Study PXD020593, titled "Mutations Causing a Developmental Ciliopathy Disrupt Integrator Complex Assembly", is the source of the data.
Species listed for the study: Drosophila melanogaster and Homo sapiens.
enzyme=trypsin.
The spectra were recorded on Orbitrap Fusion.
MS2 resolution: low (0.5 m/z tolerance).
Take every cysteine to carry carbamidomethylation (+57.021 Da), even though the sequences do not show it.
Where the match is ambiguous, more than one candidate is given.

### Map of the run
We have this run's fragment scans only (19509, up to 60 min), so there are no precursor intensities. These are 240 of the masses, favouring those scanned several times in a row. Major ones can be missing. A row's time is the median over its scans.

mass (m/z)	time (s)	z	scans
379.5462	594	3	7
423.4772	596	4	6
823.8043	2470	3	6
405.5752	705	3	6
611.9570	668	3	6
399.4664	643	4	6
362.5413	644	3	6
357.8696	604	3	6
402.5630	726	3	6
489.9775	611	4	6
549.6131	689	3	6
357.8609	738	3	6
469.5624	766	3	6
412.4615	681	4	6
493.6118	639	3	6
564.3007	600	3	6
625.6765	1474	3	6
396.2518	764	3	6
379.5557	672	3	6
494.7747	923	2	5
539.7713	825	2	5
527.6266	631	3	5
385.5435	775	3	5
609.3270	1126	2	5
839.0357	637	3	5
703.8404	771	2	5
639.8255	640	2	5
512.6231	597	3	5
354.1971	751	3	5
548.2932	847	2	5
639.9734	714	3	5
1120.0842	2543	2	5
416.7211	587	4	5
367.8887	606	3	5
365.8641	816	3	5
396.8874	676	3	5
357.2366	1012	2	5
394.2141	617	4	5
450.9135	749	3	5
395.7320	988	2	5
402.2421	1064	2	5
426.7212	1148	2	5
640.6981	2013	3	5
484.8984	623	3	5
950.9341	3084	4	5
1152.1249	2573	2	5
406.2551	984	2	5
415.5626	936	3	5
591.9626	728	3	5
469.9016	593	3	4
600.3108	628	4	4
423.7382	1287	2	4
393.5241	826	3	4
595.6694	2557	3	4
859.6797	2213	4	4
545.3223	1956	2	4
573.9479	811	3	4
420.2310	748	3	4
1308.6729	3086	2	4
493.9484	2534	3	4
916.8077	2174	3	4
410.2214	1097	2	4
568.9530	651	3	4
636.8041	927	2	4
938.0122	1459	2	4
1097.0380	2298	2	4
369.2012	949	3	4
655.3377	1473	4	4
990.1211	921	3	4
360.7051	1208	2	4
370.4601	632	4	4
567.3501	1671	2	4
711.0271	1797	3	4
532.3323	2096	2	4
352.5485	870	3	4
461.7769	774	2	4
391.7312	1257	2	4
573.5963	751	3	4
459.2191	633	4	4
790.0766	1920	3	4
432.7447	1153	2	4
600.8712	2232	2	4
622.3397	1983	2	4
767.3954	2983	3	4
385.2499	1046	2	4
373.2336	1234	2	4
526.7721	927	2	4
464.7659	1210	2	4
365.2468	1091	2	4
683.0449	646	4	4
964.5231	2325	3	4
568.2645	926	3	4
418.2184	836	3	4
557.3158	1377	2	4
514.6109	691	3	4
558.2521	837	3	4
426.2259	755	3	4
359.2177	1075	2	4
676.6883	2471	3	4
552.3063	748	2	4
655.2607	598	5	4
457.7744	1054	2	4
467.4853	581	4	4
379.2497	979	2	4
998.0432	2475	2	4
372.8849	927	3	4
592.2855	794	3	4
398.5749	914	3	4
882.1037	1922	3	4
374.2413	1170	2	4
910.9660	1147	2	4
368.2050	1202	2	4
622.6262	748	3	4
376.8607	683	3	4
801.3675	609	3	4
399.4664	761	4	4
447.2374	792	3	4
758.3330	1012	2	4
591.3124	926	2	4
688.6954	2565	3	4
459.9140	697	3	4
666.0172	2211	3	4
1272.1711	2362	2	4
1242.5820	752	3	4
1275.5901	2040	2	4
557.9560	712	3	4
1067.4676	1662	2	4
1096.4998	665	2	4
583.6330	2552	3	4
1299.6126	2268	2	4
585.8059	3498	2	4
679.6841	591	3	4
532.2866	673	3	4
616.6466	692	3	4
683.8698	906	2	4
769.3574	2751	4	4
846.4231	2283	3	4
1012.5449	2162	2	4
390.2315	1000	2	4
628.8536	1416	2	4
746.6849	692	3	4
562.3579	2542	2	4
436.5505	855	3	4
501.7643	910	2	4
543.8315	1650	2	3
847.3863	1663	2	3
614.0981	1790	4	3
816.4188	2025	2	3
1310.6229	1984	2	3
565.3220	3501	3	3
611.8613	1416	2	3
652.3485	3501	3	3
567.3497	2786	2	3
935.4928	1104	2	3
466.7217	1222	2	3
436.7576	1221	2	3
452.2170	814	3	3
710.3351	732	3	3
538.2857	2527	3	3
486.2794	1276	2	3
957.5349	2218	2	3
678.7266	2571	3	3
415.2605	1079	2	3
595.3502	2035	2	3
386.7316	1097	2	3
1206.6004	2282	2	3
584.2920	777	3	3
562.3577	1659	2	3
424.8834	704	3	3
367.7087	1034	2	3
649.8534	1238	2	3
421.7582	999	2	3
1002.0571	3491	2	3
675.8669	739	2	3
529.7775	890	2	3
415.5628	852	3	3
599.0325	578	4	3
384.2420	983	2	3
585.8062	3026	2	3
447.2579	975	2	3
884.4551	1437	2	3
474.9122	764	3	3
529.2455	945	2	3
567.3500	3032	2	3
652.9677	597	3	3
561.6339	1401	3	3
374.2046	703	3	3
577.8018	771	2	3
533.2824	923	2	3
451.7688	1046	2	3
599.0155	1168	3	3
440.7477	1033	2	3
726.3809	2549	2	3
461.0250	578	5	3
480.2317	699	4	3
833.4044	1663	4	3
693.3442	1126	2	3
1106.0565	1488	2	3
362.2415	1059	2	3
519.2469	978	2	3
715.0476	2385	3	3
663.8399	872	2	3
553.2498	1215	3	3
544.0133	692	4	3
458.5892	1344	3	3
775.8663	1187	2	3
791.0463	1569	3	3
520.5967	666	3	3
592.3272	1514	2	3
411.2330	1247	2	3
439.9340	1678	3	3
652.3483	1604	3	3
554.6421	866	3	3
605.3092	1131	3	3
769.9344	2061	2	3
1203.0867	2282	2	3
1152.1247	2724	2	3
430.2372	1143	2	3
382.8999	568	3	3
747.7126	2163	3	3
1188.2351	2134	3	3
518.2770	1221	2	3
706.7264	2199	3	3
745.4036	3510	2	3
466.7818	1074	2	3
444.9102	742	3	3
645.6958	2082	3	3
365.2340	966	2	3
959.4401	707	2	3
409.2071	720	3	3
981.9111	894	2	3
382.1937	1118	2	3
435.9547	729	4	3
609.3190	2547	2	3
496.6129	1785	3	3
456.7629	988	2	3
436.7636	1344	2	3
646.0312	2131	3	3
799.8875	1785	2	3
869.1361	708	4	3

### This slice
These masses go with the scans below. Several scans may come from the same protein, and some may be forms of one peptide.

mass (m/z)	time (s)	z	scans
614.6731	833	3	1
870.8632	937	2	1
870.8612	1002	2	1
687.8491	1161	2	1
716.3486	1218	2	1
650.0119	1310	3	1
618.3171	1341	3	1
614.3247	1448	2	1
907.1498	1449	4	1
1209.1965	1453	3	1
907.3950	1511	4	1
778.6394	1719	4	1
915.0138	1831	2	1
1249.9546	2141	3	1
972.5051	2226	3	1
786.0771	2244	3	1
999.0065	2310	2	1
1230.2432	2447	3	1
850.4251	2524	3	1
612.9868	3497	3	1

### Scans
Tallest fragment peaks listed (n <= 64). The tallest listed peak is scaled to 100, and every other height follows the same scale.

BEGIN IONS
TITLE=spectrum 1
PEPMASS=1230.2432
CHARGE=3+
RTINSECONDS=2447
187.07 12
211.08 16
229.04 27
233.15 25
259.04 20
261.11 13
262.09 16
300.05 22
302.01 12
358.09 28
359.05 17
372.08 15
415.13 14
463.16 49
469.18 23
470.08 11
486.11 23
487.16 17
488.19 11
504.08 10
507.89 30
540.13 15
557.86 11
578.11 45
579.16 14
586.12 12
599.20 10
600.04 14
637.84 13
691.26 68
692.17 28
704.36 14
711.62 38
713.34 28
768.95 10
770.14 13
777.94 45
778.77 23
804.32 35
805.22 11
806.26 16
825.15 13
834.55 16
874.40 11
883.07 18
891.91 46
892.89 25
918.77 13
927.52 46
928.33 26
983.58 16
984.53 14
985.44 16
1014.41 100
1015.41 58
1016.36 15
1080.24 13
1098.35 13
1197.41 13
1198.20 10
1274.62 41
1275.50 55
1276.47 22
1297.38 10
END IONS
Sequence: SGDEDIAHASDVVEELDAIDADFPYPLILDSNSR, probability 99%
From: Mesoderm-expressed 2, isoform B (Mes2, Q9VNP3, Drosophila melanogaster)
Peak annotations: 262.09 is y2, 358.09 is y3-H2O, 463.16 is y4, 486.11 is b5-H2O, 504.08 is b5, 507.89 is y9^2, 578.11 is y5, 579.16 is y5 iso1, 599.20 is b6-H2O or b12^2, 637.84 is y11^2, 691.26 is y6, 692.17 is y6 iso1, 711.62 is y12^2, 713.34 is b14^2, 768.95 is y13^2 or b15-H2O^2, 777.94 is b15^2, 804.32 is y7, 805.22 is y7 iso1, 834.55 is b16^2, 891.91 is b17^2, 927.52 is b18^2, 1014.41 is y9, 1015.41 is y9 iso1, 1098.35 is b11, 1197.41 is b12, 1274.62 is y11

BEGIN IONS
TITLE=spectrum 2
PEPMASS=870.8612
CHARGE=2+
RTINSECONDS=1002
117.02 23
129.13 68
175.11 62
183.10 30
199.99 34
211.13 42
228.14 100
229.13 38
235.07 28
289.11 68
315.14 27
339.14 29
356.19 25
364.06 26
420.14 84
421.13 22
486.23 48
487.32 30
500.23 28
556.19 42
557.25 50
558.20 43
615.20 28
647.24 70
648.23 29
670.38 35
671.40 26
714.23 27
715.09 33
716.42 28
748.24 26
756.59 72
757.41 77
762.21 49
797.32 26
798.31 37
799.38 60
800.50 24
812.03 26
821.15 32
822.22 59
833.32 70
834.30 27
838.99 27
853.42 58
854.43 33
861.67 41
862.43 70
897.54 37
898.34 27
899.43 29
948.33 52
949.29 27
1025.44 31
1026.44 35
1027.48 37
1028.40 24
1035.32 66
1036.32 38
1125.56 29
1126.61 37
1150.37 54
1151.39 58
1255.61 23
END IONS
Sequence: LNSM(+15.99)EDSDADNLMNR, probability 99%
From: Mesoderm-expressed 2, isoform B (Mes2, Q9VNP3, Drosophila melanogaster)
Peak annotations: 175.11 is y1, 199.99 is a2, 228.14 is b2, 289.11 is y2, 315.14 is b3, 420.14 is y3, 421.13 is y3 iso1, 647.24 is y5, 648.23 is y5 iso1, 714.23 is y12^2, 748.24 is y13-H2O^2, 757.41 is y13^2, 762.21 is y6, 833.32 is y7, 834.30 is y7 iso1, 861.67 is precursor-H2O^2, 948.33 is y8, 949.29 is y8 iso1, 1035.32 is y9, 1036.32 is y9 iso1, 1150.37 is y10

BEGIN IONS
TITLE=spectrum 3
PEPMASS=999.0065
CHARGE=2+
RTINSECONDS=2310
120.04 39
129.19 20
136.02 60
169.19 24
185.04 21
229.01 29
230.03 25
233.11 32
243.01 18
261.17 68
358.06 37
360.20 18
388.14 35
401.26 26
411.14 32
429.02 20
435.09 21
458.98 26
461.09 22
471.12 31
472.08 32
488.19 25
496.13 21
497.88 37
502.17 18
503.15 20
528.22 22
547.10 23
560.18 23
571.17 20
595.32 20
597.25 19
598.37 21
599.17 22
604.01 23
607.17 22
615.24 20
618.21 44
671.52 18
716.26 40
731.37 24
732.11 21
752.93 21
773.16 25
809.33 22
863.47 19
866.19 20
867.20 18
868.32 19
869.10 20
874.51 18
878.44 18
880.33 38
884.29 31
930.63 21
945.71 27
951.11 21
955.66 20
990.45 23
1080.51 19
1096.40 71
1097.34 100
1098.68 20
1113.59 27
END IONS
Sequence: FIVEELGIPMSWVDYAK, probability 99%
From: Nuclear pore complex protein Nup98-Nup96 (Nup98-96, Q9VCH5, Drosophila melanogaster)
Peak annotations: 136.02 is immonium Y, 233.11 is a2, 243.01 is b2-H2O, 261.17 is b2, 360.20 is b3, 461.09 is a4, 471.12 is b4-H2O, 496.13 is y4, 595.32 is y5, 618.21 is b5, 731.37 is b6, 868.32 is y7, 869.10 is y15^2, 1096.40 is y9

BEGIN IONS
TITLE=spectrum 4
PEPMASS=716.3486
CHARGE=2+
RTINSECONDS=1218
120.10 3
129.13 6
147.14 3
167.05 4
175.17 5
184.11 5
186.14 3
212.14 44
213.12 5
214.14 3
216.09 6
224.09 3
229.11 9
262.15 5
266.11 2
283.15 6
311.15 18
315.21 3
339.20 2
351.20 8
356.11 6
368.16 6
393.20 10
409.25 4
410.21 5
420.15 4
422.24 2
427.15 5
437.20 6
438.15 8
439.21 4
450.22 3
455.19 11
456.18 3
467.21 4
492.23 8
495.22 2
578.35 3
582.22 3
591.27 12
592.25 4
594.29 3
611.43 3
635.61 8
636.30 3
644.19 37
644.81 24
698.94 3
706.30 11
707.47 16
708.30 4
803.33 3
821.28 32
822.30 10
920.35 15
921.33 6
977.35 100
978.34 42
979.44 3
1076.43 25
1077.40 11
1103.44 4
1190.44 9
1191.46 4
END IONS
Sequence: GSPNVGVDDVVMSR, probability 99%
From: Mesoderm-expressed 2, isoform B (Mes2, Q9VNP3, Drosophila melanogaster)
Peak annotations: 175.17 is y1, 224.09 is b3-H2O, 262.15 is y2, 339.20 is b4-NH3, 356.11 is b4, 393.20 is y3, 427.15 is a5, 437.20 is b5-H2O, 438.15 is b5-NH3, 455.19 is b5, 456.18 is b5 iso1, 492.23 is y4, 495.22 is b6-NH3, 591.27 is y5, 592.25 is y5 iso1, 594.29 is b7-NH3, 644.19 is y12^2, 706.30 is y6, 707.47 is precursor-H2O^2, 803.33 is y7-H2O, 821.28 is y7, 822.30 is y7 iso1, 920.35 is y8, 921.33 is y8 iso1, 977.35 is y9, 978.34 is y9 iso1, 1076.43 is y10, 1077.40 is y10 iso1, 1190.44 is y11, 1191.46 is y11 iso1

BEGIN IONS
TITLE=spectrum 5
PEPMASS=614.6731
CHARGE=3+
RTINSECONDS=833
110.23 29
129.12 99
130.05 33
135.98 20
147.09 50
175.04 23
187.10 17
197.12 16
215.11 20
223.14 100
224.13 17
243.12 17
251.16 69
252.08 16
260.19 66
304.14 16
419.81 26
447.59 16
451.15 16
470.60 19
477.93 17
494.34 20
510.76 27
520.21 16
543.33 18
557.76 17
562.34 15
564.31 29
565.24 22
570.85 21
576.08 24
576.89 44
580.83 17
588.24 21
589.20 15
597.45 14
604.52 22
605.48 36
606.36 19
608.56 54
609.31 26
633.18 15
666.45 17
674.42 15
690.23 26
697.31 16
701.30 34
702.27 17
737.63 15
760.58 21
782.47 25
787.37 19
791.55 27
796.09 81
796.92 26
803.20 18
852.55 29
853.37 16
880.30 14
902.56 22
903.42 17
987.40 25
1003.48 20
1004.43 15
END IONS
Sequence: HIAGGQHHTVILTTDLK isolated at M+1, probability 90%
From: Regulator of chromosome condensation (Rcc1, P25171, Drosophila melanogaster)
Peak annotations: 129.12 is y1-H2O, 147.09 is y1, 223.14 is a2, 243.12 is y2-NH3, 251.16 is b2, 260.19 is y2, 304.14 is b3-H2O, 419.81 is b8^2, 510.76 is b10-H2O^2, 520.21 is b10^2, 564.31 is b6, 570.85 is y10^2, 608.56 is precursor-H2O^3, 674.42 is b13-H2O^2, 701.30 is b7, 702.27 is b7 iso1, 760.58 is y14^2, 782.47 is b15-H2O^2, 791.55 is b15^2, 796.09 is y15^2, 852.55 is y16^2, 902.56 is y8

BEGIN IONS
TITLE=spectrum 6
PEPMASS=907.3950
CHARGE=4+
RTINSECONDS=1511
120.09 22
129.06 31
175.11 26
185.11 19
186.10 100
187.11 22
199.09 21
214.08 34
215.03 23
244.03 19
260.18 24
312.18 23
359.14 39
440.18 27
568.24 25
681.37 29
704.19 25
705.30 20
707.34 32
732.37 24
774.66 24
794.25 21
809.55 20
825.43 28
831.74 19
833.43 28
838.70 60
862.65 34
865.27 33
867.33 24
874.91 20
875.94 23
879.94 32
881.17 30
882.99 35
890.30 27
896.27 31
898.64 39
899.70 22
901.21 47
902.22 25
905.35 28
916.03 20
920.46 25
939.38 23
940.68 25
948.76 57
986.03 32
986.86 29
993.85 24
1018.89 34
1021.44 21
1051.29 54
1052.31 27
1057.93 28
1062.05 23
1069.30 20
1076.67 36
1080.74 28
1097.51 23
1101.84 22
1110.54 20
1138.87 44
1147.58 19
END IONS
Sequence: NVDQDVLEEGNGHGDAVIDGDDYEEQ(+0.98)MLQQHR, probability 40% / NVDQDVLEEGN(+0.98)GHGDAVIDGDDYEEQMLQQHR, probability 5%
From: Mesoderm-expressed 2, isoform B (Mes2, Q9VNP3, Drosophila melanogaster), if the peptide is right
Peak annotations, assuming the first: 175.11 is y1, 186.10 is a2, 214.08 is b2, 312.18 is y2, 440.18 is y3, 568.24 is y4, 681.37 is y5, 862.65 is y23^3, 882.99 is y14^2, 939.38 is y15^2, 948.76 is y25^3, 1110.54 is y19^2, 1138.87 is y30^3

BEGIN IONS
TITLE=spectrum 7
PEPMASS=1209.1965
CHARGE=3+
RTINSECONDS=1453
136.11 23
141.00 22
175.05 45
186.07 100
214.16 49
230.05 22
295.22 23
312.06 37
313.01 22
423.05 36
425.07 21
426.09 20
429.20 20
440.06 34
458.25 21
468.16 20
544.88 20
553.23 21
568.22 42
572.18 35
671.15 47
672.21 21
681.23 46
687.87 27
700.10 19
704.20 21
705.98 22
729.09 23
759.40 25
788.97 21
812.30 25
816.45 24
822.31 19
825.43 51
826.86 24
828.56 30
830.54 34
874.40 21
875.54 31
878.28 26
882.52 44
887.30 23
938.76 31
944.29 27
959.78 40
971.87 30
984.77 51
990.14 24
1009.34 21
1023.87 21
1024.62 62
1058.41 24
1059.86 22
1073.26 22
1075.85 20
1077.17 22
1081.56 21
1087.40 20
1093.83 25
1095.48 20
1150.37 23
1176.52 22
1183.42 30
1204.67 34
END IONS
Sequence: NVDQDVLEEGNGHGDAVIDGDDYEEQMLQQHR, probability 99%
From: Mesoderm-expressed 2, isoform B (Mes2, Q9VNP3, Drosophila melanogaster)
Peak annotations: 136.11 is immonium Y, 175.05 is y1, 186.07 is a2, 214.16 is b2, 312.06 is y2, 440.06 is y3, 568.22 is y4, 572.18 is b5, 671.15 is b6, 672.21 is b6 iso1, 681.23 is y5, 704.20 is b13^2, 812.30 is y6, 875.54 is b17^2, 882.52 is y14^2, 1009.34 is b20-NH3^2 or b20-H2O^2, 1023.87 is y17^2, 1075.85 is b21^2, 1081.56 is y18^2

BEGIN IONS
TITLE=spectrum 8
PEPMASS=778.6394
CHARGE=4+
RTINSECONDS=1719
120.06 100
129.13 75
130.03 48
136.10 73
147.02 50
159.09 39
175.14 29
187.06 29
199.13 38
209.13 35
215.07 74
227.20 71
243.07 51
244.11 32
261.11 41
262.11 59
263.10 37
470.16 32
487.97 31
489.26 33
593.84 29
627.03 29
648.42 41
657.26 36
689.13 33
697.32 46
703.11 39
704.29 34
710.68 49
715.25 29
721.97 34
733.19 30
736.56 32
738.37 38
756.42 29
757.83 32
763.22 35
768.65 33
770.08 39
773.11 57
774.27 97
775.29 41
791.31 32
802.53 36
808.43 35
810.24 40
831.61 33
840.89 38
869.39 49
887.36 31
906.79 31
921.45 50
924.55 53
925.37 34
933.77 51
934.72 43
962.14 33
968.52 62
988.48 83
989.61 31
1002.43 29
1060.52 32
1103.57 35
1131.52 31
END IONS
Sequence: no confident match

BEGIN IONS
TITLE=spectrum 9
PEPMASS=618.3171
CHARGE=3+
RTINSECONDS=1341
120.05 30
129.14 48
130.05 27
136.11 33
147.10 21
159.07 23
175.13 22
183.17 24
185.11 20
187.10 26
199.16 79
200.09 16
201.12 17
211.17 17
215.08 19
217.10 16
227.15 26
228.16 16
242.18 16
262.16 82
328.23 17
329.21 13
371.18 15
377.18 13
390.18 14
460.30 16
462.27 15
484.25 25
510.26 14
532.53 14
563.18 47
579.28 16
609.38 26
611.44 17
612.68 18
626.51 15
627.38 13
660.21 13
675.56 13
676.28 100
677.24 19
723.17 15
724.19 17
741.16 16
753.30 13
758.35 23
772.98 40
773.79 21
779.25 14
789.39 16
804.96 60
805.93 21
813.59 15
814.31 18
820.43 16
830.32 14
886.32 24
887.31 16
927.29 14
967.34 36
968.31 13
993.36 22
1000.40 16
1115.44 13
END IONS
Sequence: LIQM(+15.99)VHDNPILWDSR, probability 99%
From: Mesoderm-expressed 2, isoform B (Mes2, Q9VNP3, Drosophila melanogaster)
Peak annotations: 159.07 is immonium W, 175.13 is y1, 199.16 is a2, 227.15 is b2, 262.16 is y2, 377.18 is y3, 484.25 is b8^2 or b4-H2O, 563.18 is y4, 676.28 is y5, 677.24 is y5 iso1, 789.39 is y6, 804.96 is y13-H2O^2, 814.31 is y13^2, 886.32 is y7, 887.31 is y7 iso1, 967.34 is b8, 968.31 is b8 iso1, 1000.40 is y8, 1115.44 is y9

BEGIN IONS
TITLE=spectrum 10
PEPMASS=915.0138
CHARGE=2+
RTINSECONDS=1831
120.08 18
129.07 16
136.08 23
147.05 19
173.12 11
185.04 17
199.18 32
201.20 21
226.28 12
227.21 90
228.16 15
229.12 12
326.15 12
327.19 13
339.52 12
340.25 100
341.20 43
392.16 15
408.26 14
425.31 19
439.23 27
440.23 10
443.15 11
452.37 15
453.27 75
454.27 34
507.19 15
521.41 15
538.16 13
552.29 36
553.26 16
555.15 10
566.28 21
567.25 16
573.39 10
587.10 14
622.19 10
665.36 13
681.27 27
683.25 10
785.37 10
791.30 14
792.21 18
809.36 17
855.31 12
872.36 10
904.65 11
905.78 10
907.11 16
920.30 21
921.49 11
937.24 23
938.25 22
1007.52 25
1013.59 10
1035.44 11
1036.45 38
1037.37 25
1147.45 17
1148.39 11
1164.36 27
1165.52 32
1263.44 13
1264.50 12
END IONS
Sequence: ILLLLVQVQQCEGSTK, probability 99%
From: Mesoderm-expressed 2, isoform B (Mes2, Q9VNP3, Drosophila melanogaster)
Peak annotations: 129.07 is y1-H2O, 147.05 is y1, 199.18 is a2, 227.21 is b2, 340.25 is b3, 392.16 is y4, 425.31 is a4, 453.27 is b4, 566.28 is b5, 665.36 is b6, 681.27 is y6, 791.30 is y7-H2O, 809.36 is y7, 920.30 is y8-NH3, 921.49 is y8-NH3 iso1, 937.24 is y8, 1036.45 is y9, 1037.37 is y9 iso1, 1147.45 is y10-NH3, 1148.39 is y10-NH3 iso1, 1164.36 is y10, 1263.44 is y11, 1264.50 is y11 iso1

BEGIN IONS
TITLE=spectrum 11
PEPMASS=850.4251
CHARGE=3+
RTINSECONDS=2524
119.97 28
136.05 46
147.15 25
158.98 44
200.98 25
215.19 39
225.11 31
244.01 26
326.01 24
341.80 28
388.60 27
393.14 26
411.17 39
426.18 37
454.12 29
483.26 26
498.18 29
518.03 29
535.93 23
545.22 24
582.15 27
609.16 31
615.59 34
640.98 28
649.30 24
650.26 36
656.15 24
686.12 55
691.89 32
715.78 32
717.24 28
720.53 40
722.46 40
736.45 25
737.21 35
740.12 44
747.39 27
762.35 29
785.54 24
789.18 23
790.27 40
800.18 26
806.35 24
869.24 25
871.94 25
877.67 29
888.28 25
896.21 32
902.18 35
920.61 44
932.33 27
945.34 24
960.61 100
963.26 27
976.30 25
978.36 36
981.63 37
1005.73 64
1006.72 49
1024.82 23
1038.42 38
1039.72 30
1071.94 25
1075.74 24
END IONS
Sequence: no peptide assigned

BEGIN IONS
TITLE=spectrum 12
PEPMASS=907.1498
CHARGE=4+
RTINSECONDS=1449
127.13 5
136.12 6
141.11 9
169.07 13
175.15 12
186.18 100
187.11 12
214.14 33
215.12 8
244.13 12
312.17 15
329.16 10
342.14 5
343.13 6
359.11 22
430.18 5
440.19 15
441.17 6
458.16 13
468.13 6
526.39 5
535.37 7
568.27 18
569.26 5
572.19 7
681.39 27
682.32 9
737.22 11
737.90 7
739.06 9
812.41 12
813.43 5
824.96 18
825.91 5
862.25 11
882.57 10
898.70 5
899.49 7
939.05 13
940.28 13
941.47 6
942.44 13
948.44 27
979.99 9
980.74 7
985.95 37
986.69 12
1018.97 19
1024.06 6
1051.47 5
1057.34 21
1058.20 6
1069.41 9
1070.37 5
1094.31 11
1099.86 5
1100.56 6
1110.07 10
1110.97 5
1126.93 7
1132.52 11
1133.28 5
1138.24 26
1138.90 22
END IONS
Same neutral mass as scan 7, in a different charge state and at about the same time. The peaks in common include scan 7's y1, y2, y3, y4, y5, y6, y14^2 and y17^2.
Sequence: NVDQDVLEEGNGHGDAVIDGDDYEEQMLQQHR, probability 99%
From: Mesoderm-expressed 2, isoform B (Mes2, Q9VNP3, Drosophila melanogaster)
Peak annotations: 136.12 is immonium Y, 175.15 is y1, 186.18 is a2, 214.14 is b2, 312.17 is y2, 329.16 is b3, 440.19 is y3, 441.17 is y3 iso1, 535.37 is y8^2, 568.27 is y4, 569.26 is y4 iso1, 572.19 is b5, 681.39 is y5, 682.32 is y5 iso1, 739.06 is y11^2, 812.41 is y6, 813.43 is y6 iso1, 824.96 is y13^2, 862.25 is y23^3, 882.57 is y14^2, 939.05 is y15^2, 948.44 is y25^3, 985.95 is y26^3, 1018.97 is y27^3, 1024.06 is y17^2, 1051.47 is y8-H2O, 1057.34 is y28^3, 1069.41 is y8, 1070.37 is y8 iso1, 1110.07 is y19^2, 1138.24 is y30^3

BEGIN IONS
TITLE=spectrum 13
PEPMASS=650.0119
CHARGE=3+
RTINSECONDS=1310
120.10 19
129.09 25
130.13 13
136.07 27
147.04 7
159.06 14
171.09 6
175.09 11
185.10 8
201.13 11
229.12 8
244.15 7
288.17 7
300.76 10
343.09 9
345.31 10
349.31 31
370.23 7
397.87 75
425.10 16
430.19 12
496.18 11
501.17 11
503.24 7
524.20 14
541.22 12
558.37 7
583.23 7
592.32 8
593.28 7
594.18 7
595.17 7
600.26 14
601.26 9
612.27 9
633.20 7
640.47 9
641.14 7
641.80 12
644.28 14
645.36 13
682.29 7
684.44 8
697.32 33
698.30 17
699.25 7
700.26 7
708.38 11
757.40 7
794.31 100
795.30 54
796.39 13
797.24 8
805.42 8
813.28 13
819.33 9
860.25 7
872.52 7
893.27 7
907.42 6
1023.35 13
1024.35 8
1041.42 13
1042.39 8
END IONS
Sequence: QQQGVASGGLDLPPPQTVR, probability 99%
From: Mesoderm-expressed 2, isoform B (Mes2, Q9VNP3, Drosophila melanogaster)
Peak annotations: 175.09 is y1, 229.12 is a2, 300.76 is y5^2, 349.31 is y6^2, 397.87 is y7^2, 425.10 is b4-NH3, 503.24 is y4, 524.20 is b5-NH3, 541.22 is b5, 583.23 is y5-NH3, 594.18 is b6-H2O, 595.17 is b6-NH3, 600.26 is y5, 612.27 is b6, 644.28 is precursor-H2O^3, 682.29 is b7-NH3, 697.32 is y6, 698.30 is y6 iso1, 794.31 is y7, 795.30 is y7 iso1, 813.28 is b9, 907.42 is y8, 1041.42 is b11, 1042.39 is b11 iso1

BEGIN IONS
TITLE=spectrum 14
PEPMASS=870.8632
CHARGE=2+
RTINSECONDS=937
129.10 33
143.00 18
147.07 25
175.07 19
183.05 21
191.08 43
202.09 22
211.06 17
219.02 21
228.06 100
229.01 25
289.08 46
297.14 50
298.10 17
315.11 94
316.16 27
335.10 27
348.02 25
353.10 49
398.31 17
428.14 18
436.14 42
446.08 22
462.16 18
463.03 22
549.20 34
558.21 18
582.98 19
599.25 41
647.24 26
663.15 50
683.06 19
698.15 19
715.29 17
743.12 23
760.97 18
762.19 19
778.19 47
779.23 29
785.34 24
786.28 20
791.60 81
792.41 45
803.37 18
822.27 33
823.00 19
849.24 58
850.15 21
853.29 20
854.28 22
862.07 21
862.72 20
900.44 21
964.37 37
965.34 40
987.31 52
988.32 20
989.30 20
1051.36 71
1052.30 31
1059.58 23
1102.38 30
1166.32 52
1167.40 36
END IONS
Same precursor as scan 2. A modification may sit on another residue here, which would move the fragments between the two sites. The peaks in common include that scan's b2, b3, y1 and y2.
Sequence: LNSMEDSDADNLM(+15.99)NR, probability 99%
From: Mesoderm-expressed 2, isoform B (Mes2, Q9VNP3, Drosophila melanogaster)
Peak annotations: 175.07 is y1, 211.06 is b2-NH3, 228.06 is b2, 289.08 is y2, 297.14 is b3-H2O, 315.11 is b3, 428.14 is b4-H2O, 436.14 is y3, 446.08 is b4, 549.20 is y4, 558.21 is b5-NH3, 663.15 is y5, 778.19 is y6, 779.23 is y6 iso1, 849.24 is y7, 850.15 is y7 iso1, 862.07 is precursor-H2O^2, 964.37 is y8, 1051.36 is y9, 1052.30 is y9 iso1, 1166.32 is y10, 1167.40 is y10 iso1

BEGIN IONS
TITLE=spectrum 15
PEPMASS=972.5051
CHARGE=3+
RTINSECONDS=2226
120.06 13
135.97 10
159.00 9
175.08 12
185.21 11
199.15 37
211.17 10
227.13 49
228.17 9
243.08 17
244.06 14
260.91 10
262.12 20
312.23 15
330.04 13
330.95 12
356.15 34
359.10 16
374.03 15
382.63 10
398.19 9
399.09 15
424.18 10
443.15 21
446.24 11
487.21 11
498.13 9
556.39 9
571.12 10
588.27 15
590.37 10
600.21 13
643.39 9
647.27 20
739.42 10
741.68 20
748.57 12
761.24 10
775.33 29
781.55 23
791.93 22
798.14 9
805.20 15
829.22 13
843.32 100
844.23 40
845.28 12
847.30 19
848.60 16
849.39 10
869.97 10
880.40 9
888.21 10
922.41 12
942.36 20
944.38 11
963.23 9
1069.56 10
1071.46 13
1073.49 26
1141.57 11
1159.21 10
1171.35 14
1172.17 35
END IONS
Sequence: ILEMSPVDGMFLSPITLEVPHYGTLR, probability 99%
From: Ankyrin (Ank, Q24241, Drosophila melanogaster)
Peak annotations: 120.06 is immonium F, 135.97 is immonium Y, 175.08 is y1, 199.15 is a2, 227.13 is b2, 356.15 is b3, 446.24 is y4, 487.21 is b4, 748.57 is y13^2, 791.93 is y14^2, 843.32 is y7, 844.23 is y7 iso1, 848.60 is y15^2, 942.36 is b9 or y8, 1071.46 is y9, 1073.49 is b10 or y19^2

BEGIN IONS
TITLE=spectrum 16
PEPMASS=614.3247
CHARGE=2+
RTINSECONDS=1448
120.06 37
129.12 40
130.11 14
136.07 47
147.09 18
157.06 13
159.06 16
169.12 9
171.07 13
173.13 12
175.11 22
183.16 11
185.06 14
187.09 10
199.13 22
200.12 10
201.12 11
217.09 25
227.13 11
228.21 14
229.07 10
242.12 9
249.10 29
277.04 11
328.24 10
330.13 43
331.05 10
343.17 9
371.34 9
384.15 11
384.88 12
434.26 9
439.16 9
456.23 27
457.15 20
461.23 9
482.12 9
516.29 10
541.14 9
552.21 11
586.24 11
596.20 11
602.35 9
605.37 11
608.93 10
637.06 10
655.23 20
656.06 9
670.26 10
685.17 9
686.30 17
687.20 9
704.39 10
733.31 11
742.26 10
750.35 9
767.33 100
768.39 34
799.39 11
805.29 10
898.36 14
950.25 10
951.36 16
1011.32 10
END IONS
Sequence: TDLMPTIPSPR, probability 99%
From: Ensconsin, isoform K (ens, M9PE93, Drosophila melanogaster)
Peak annotations: 157.06 is y1-H2O, 175.11 is y1, 199.13 is b2-H2O, 217.09 is b2, 330.13 is b3, 384.15 is y7^2, 439.16 is y4-NH3, 456.23 is y4, 461.23 is b4, 605.37 is precursor-H2O^2, 670.26 is y6, 750.35 is y7-NH3, 767.33 is y7, 768.39 is y7 iso1, 898.36 is y8

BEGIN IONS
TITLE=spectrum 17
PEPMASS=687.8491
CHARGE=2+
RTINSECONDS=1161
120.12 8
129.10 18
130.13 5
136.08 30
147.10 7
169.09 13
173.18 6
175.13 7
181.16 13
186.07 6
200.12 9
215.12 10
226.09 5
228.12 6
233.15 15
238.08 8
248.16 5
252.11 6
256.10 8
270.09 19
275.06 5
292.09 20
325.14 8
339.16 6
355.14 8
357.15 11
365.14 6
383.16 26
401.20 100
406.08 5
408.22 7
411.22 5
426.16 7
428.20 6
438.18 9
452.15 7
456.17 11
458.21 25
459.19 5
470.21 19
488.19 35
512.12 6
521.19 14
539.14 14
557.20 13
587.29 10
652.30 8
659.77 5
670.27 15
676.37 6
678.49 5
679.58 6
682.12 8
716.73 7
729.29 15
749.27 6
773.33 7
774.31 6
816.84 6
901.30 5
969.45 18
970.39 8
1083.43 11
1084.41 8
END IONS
Sequence: YQNPVEADPLTK, probability 99%
From: LD34211p (Ykt6, Q9W3M8, Drosophila melanogaster)
Peak annotations: 129.10 is y1-H2O, 147.10 is y1, 248.16 is y2, 275.06 is b2-NH3, 292.09 is b2, 406.08 is b3, 458.21 is y4, 459.19 is y4 iso1, 773.33 is y7, 969.45 is y9, 970.39 is y9 iso1, 1083.43 is y10, 1084.41 is y10 iso1

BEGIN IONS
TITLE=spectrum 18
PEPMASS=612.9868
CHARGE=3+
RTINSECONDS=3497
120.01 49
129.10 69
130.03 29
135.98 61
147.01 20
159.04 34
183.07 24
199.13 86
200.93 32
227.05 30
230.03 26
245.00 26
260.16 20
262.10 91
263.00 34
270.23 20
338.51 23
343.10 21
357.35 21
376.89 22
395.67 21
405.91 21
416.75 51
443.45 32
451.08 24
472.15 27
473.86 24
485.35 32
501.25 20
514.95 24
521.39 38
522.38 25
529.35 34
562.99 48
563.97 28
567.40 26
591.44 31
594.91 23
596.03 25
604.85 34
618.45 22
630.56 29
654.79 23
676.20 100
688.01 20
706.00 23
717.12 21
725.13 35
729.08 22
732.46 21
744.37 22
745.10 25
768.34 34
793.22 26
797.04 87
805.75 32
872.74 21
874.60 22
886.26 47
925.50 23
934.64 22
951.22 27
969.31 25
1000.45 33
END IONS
Compared with scan 9, this peptide measures about 15.99 Da lighter. Shared peaks include that scan's b2, y2, y3, y4, y5, y7 and y8. Shifted by that mass: that scan's b8 to 951.22.
Sequence: LIQMVHDNPILWDSR, probability 99%
From: Mesoderm-expressed 2, isoform B (Mes2, Q9VNP3, Drosophila melanogaster)
Peak annotations: 159.04 is immonium W, 199.13 is a2, 227.05 is b2, 245.00 is y2-NH3, 262.10 is y2, 338.51 is y5^2, 376.89 is y3, 443.45 is y7^2, 501.25 is y8^2, 562.99 is y4, 676.20 is y5, 805.75 is y13^2, 886.26 is y7, 951.22 is b8, 1000.45 is y8

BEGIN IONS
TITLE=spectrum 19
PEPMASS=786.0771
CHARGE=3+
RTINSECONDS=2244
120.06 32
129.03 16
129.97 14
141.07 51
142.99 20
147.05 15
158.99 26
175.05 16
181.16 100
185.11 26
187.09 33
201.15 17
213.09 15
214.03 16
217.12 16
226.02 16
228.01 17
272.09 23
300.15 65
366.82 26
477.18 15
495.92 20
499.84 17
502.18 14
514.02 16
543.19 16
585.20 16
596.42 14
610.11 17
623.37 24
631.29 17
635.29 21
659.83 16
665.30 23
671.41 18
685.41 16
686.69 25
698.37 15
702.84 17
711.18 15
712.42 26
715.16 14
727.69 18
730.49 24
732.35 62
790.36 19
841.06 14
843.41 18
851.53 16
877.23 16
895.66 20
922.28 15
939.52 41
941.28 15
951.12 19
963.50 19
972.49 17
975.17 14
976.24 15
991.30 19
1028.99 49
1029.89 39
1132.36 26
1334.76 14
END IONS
Sequence: IWLEELLDKIQNEPPFSER, probability 90%
From: Nuclear pore complex protein Nup98-Nup96 (Nup98-96, Q9VCH5, Drosophila melanogaster)
Peak annotations: 120.06 is immonium F, 158.99 is immonium W, 175.05 is y1, 272.09 is a2, 300.15 is b2, 366.82 is y6^2, 635.29 is y5, 671.41 is b5, 730.49 is y12^2, 732.35 is y6, 843.41 is y14^2 or y7-H2O, 972.49 is y16^2, 1028.99 is y17^2

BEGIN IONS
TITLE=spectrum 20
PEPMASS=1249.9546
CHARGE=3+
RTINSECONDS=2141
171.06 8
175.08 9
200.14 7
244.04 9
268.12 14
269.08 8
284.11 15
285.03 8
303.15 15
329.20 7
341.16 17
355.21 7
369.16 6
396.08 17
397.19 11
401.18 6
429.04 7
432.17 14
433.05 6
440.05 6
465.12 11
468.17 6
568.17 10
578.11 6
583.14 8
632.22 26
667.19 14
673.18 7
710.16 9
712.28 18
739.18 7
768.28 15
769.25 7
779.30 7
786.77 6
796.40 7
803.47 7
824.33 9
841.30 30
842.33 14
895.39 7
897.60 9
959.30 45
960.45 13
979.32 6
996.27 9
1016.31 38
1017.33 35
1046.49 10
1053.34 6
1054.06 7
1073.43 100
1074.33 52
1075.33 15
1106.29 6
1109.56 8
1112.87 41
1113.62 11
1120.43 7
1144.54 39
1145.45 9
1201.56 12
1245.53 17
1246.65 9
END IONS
Sequence: AVLLGEEEPDPEEVTPVAQSIAEVTAGGPTESLEQR, probability 90%
From: FI23980p1 (Gpkow, Q9VES0, Drosophila melanogaster)
Peak annotations: 171.06 is b2, 175.08 is y1, 284.11 is b3, 303.15 is y2, 369.16 is a4, 432.17 is y3, 583.14 is b6, 632.22 is y5, 712.28 is b7, 841.30 is b8, 842.33 is b8 iso1, 959.30 is y8, 960.45 is y8 iso1, 1016.31 is y9, 1046.49 is b20^2, 1053.34 is b10, 1073.43 is y10, 1074.33 is y10 iso1, 1144.54 is y11, 1145.45 is y11 iso1, 1245.53 is y12, 1246.65 is y12 iso1

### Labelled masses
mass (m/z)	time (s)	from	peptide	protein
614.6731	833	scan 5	HIAGGQHHTVILTTDLK isolated at M+1	Rcc1
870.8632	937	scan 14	LNSMEDSDADNLM(+15.99)NR	Mes2
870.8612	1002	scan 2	LNSM(+15.99)EDSDADNLMNR	Mes2
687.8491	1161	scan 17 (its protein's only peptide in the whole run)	YQNPVEADPLTK	Ykt6 (rests on one peptide)
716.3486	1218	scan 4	GSPNVGVDDVVMSR	Mes2
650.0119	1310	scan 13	QQQGVASGGLDLPPPQTVR	Mes2
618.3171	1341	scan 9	LIQM(+15.99)VHDNPILWDSR	Mes2
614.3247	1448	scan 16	TDLMPTIPSPR	ens
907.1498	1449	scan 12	NVDQDVLEEGNGHGDAVIDGDDYEEQMLQQHR	Mes2
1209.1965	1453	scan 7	NVDQDVLEEGNGHGDAVIDGDDYEEQMLQQHR	Mes2
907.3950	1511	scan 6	NVDQDVLEEGNGHGDAVIDGDDYEEQ(+0.98)MLQQHR (only a guess)	Mes2, if the peptide is right
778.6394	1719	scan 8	no label	-
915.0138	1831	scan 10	ILLLLVQVQQCEGSTK	Mes2
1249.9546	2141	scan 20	AVLLGEEEPDPEEVTPVAQSIAEVTAGGPTESLEQR	Gpkow
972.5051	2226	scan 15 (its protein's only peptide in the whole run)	ILEMSPVDGMFLSPITLEVPHYGTLR	Ank (rests on one peptide)
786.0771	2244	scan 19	IWLEELLDKIQNEPPFSER	Nup98-96
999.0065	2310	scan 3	FIVEELGIPMSWVDYAK	Nup98-96
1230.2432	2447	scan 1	SGDEDIAHASDVVEELDAIDADFPYPLILDSNSR	Mes2
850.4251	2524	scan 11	no label	-
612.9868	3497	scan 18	LIQMVHDNPILWDSR	Mes2

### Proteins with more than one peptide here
- Scans 1, 2, 4, 7, 9, 10, 12, 13, 14 and 18: 7 peptides of Mesoderm-expressed 2, isoform B (Mes2, Q9VNP3, Drosophila melanogaster). These scans cover residues 63-77, 287-334, 339-370, 374-392 and 407-437 of its 437 residues. Scan 6 may belong here too.
- Scans 3 and 19: 2 peptides of Nuclear pore complex protein Nup98-Nup96 (Nup98-96, Q9VCH5, Drosophila melanogaster). These scans cover residues 1743-1759 and 1934-1952 of its 1960 residues.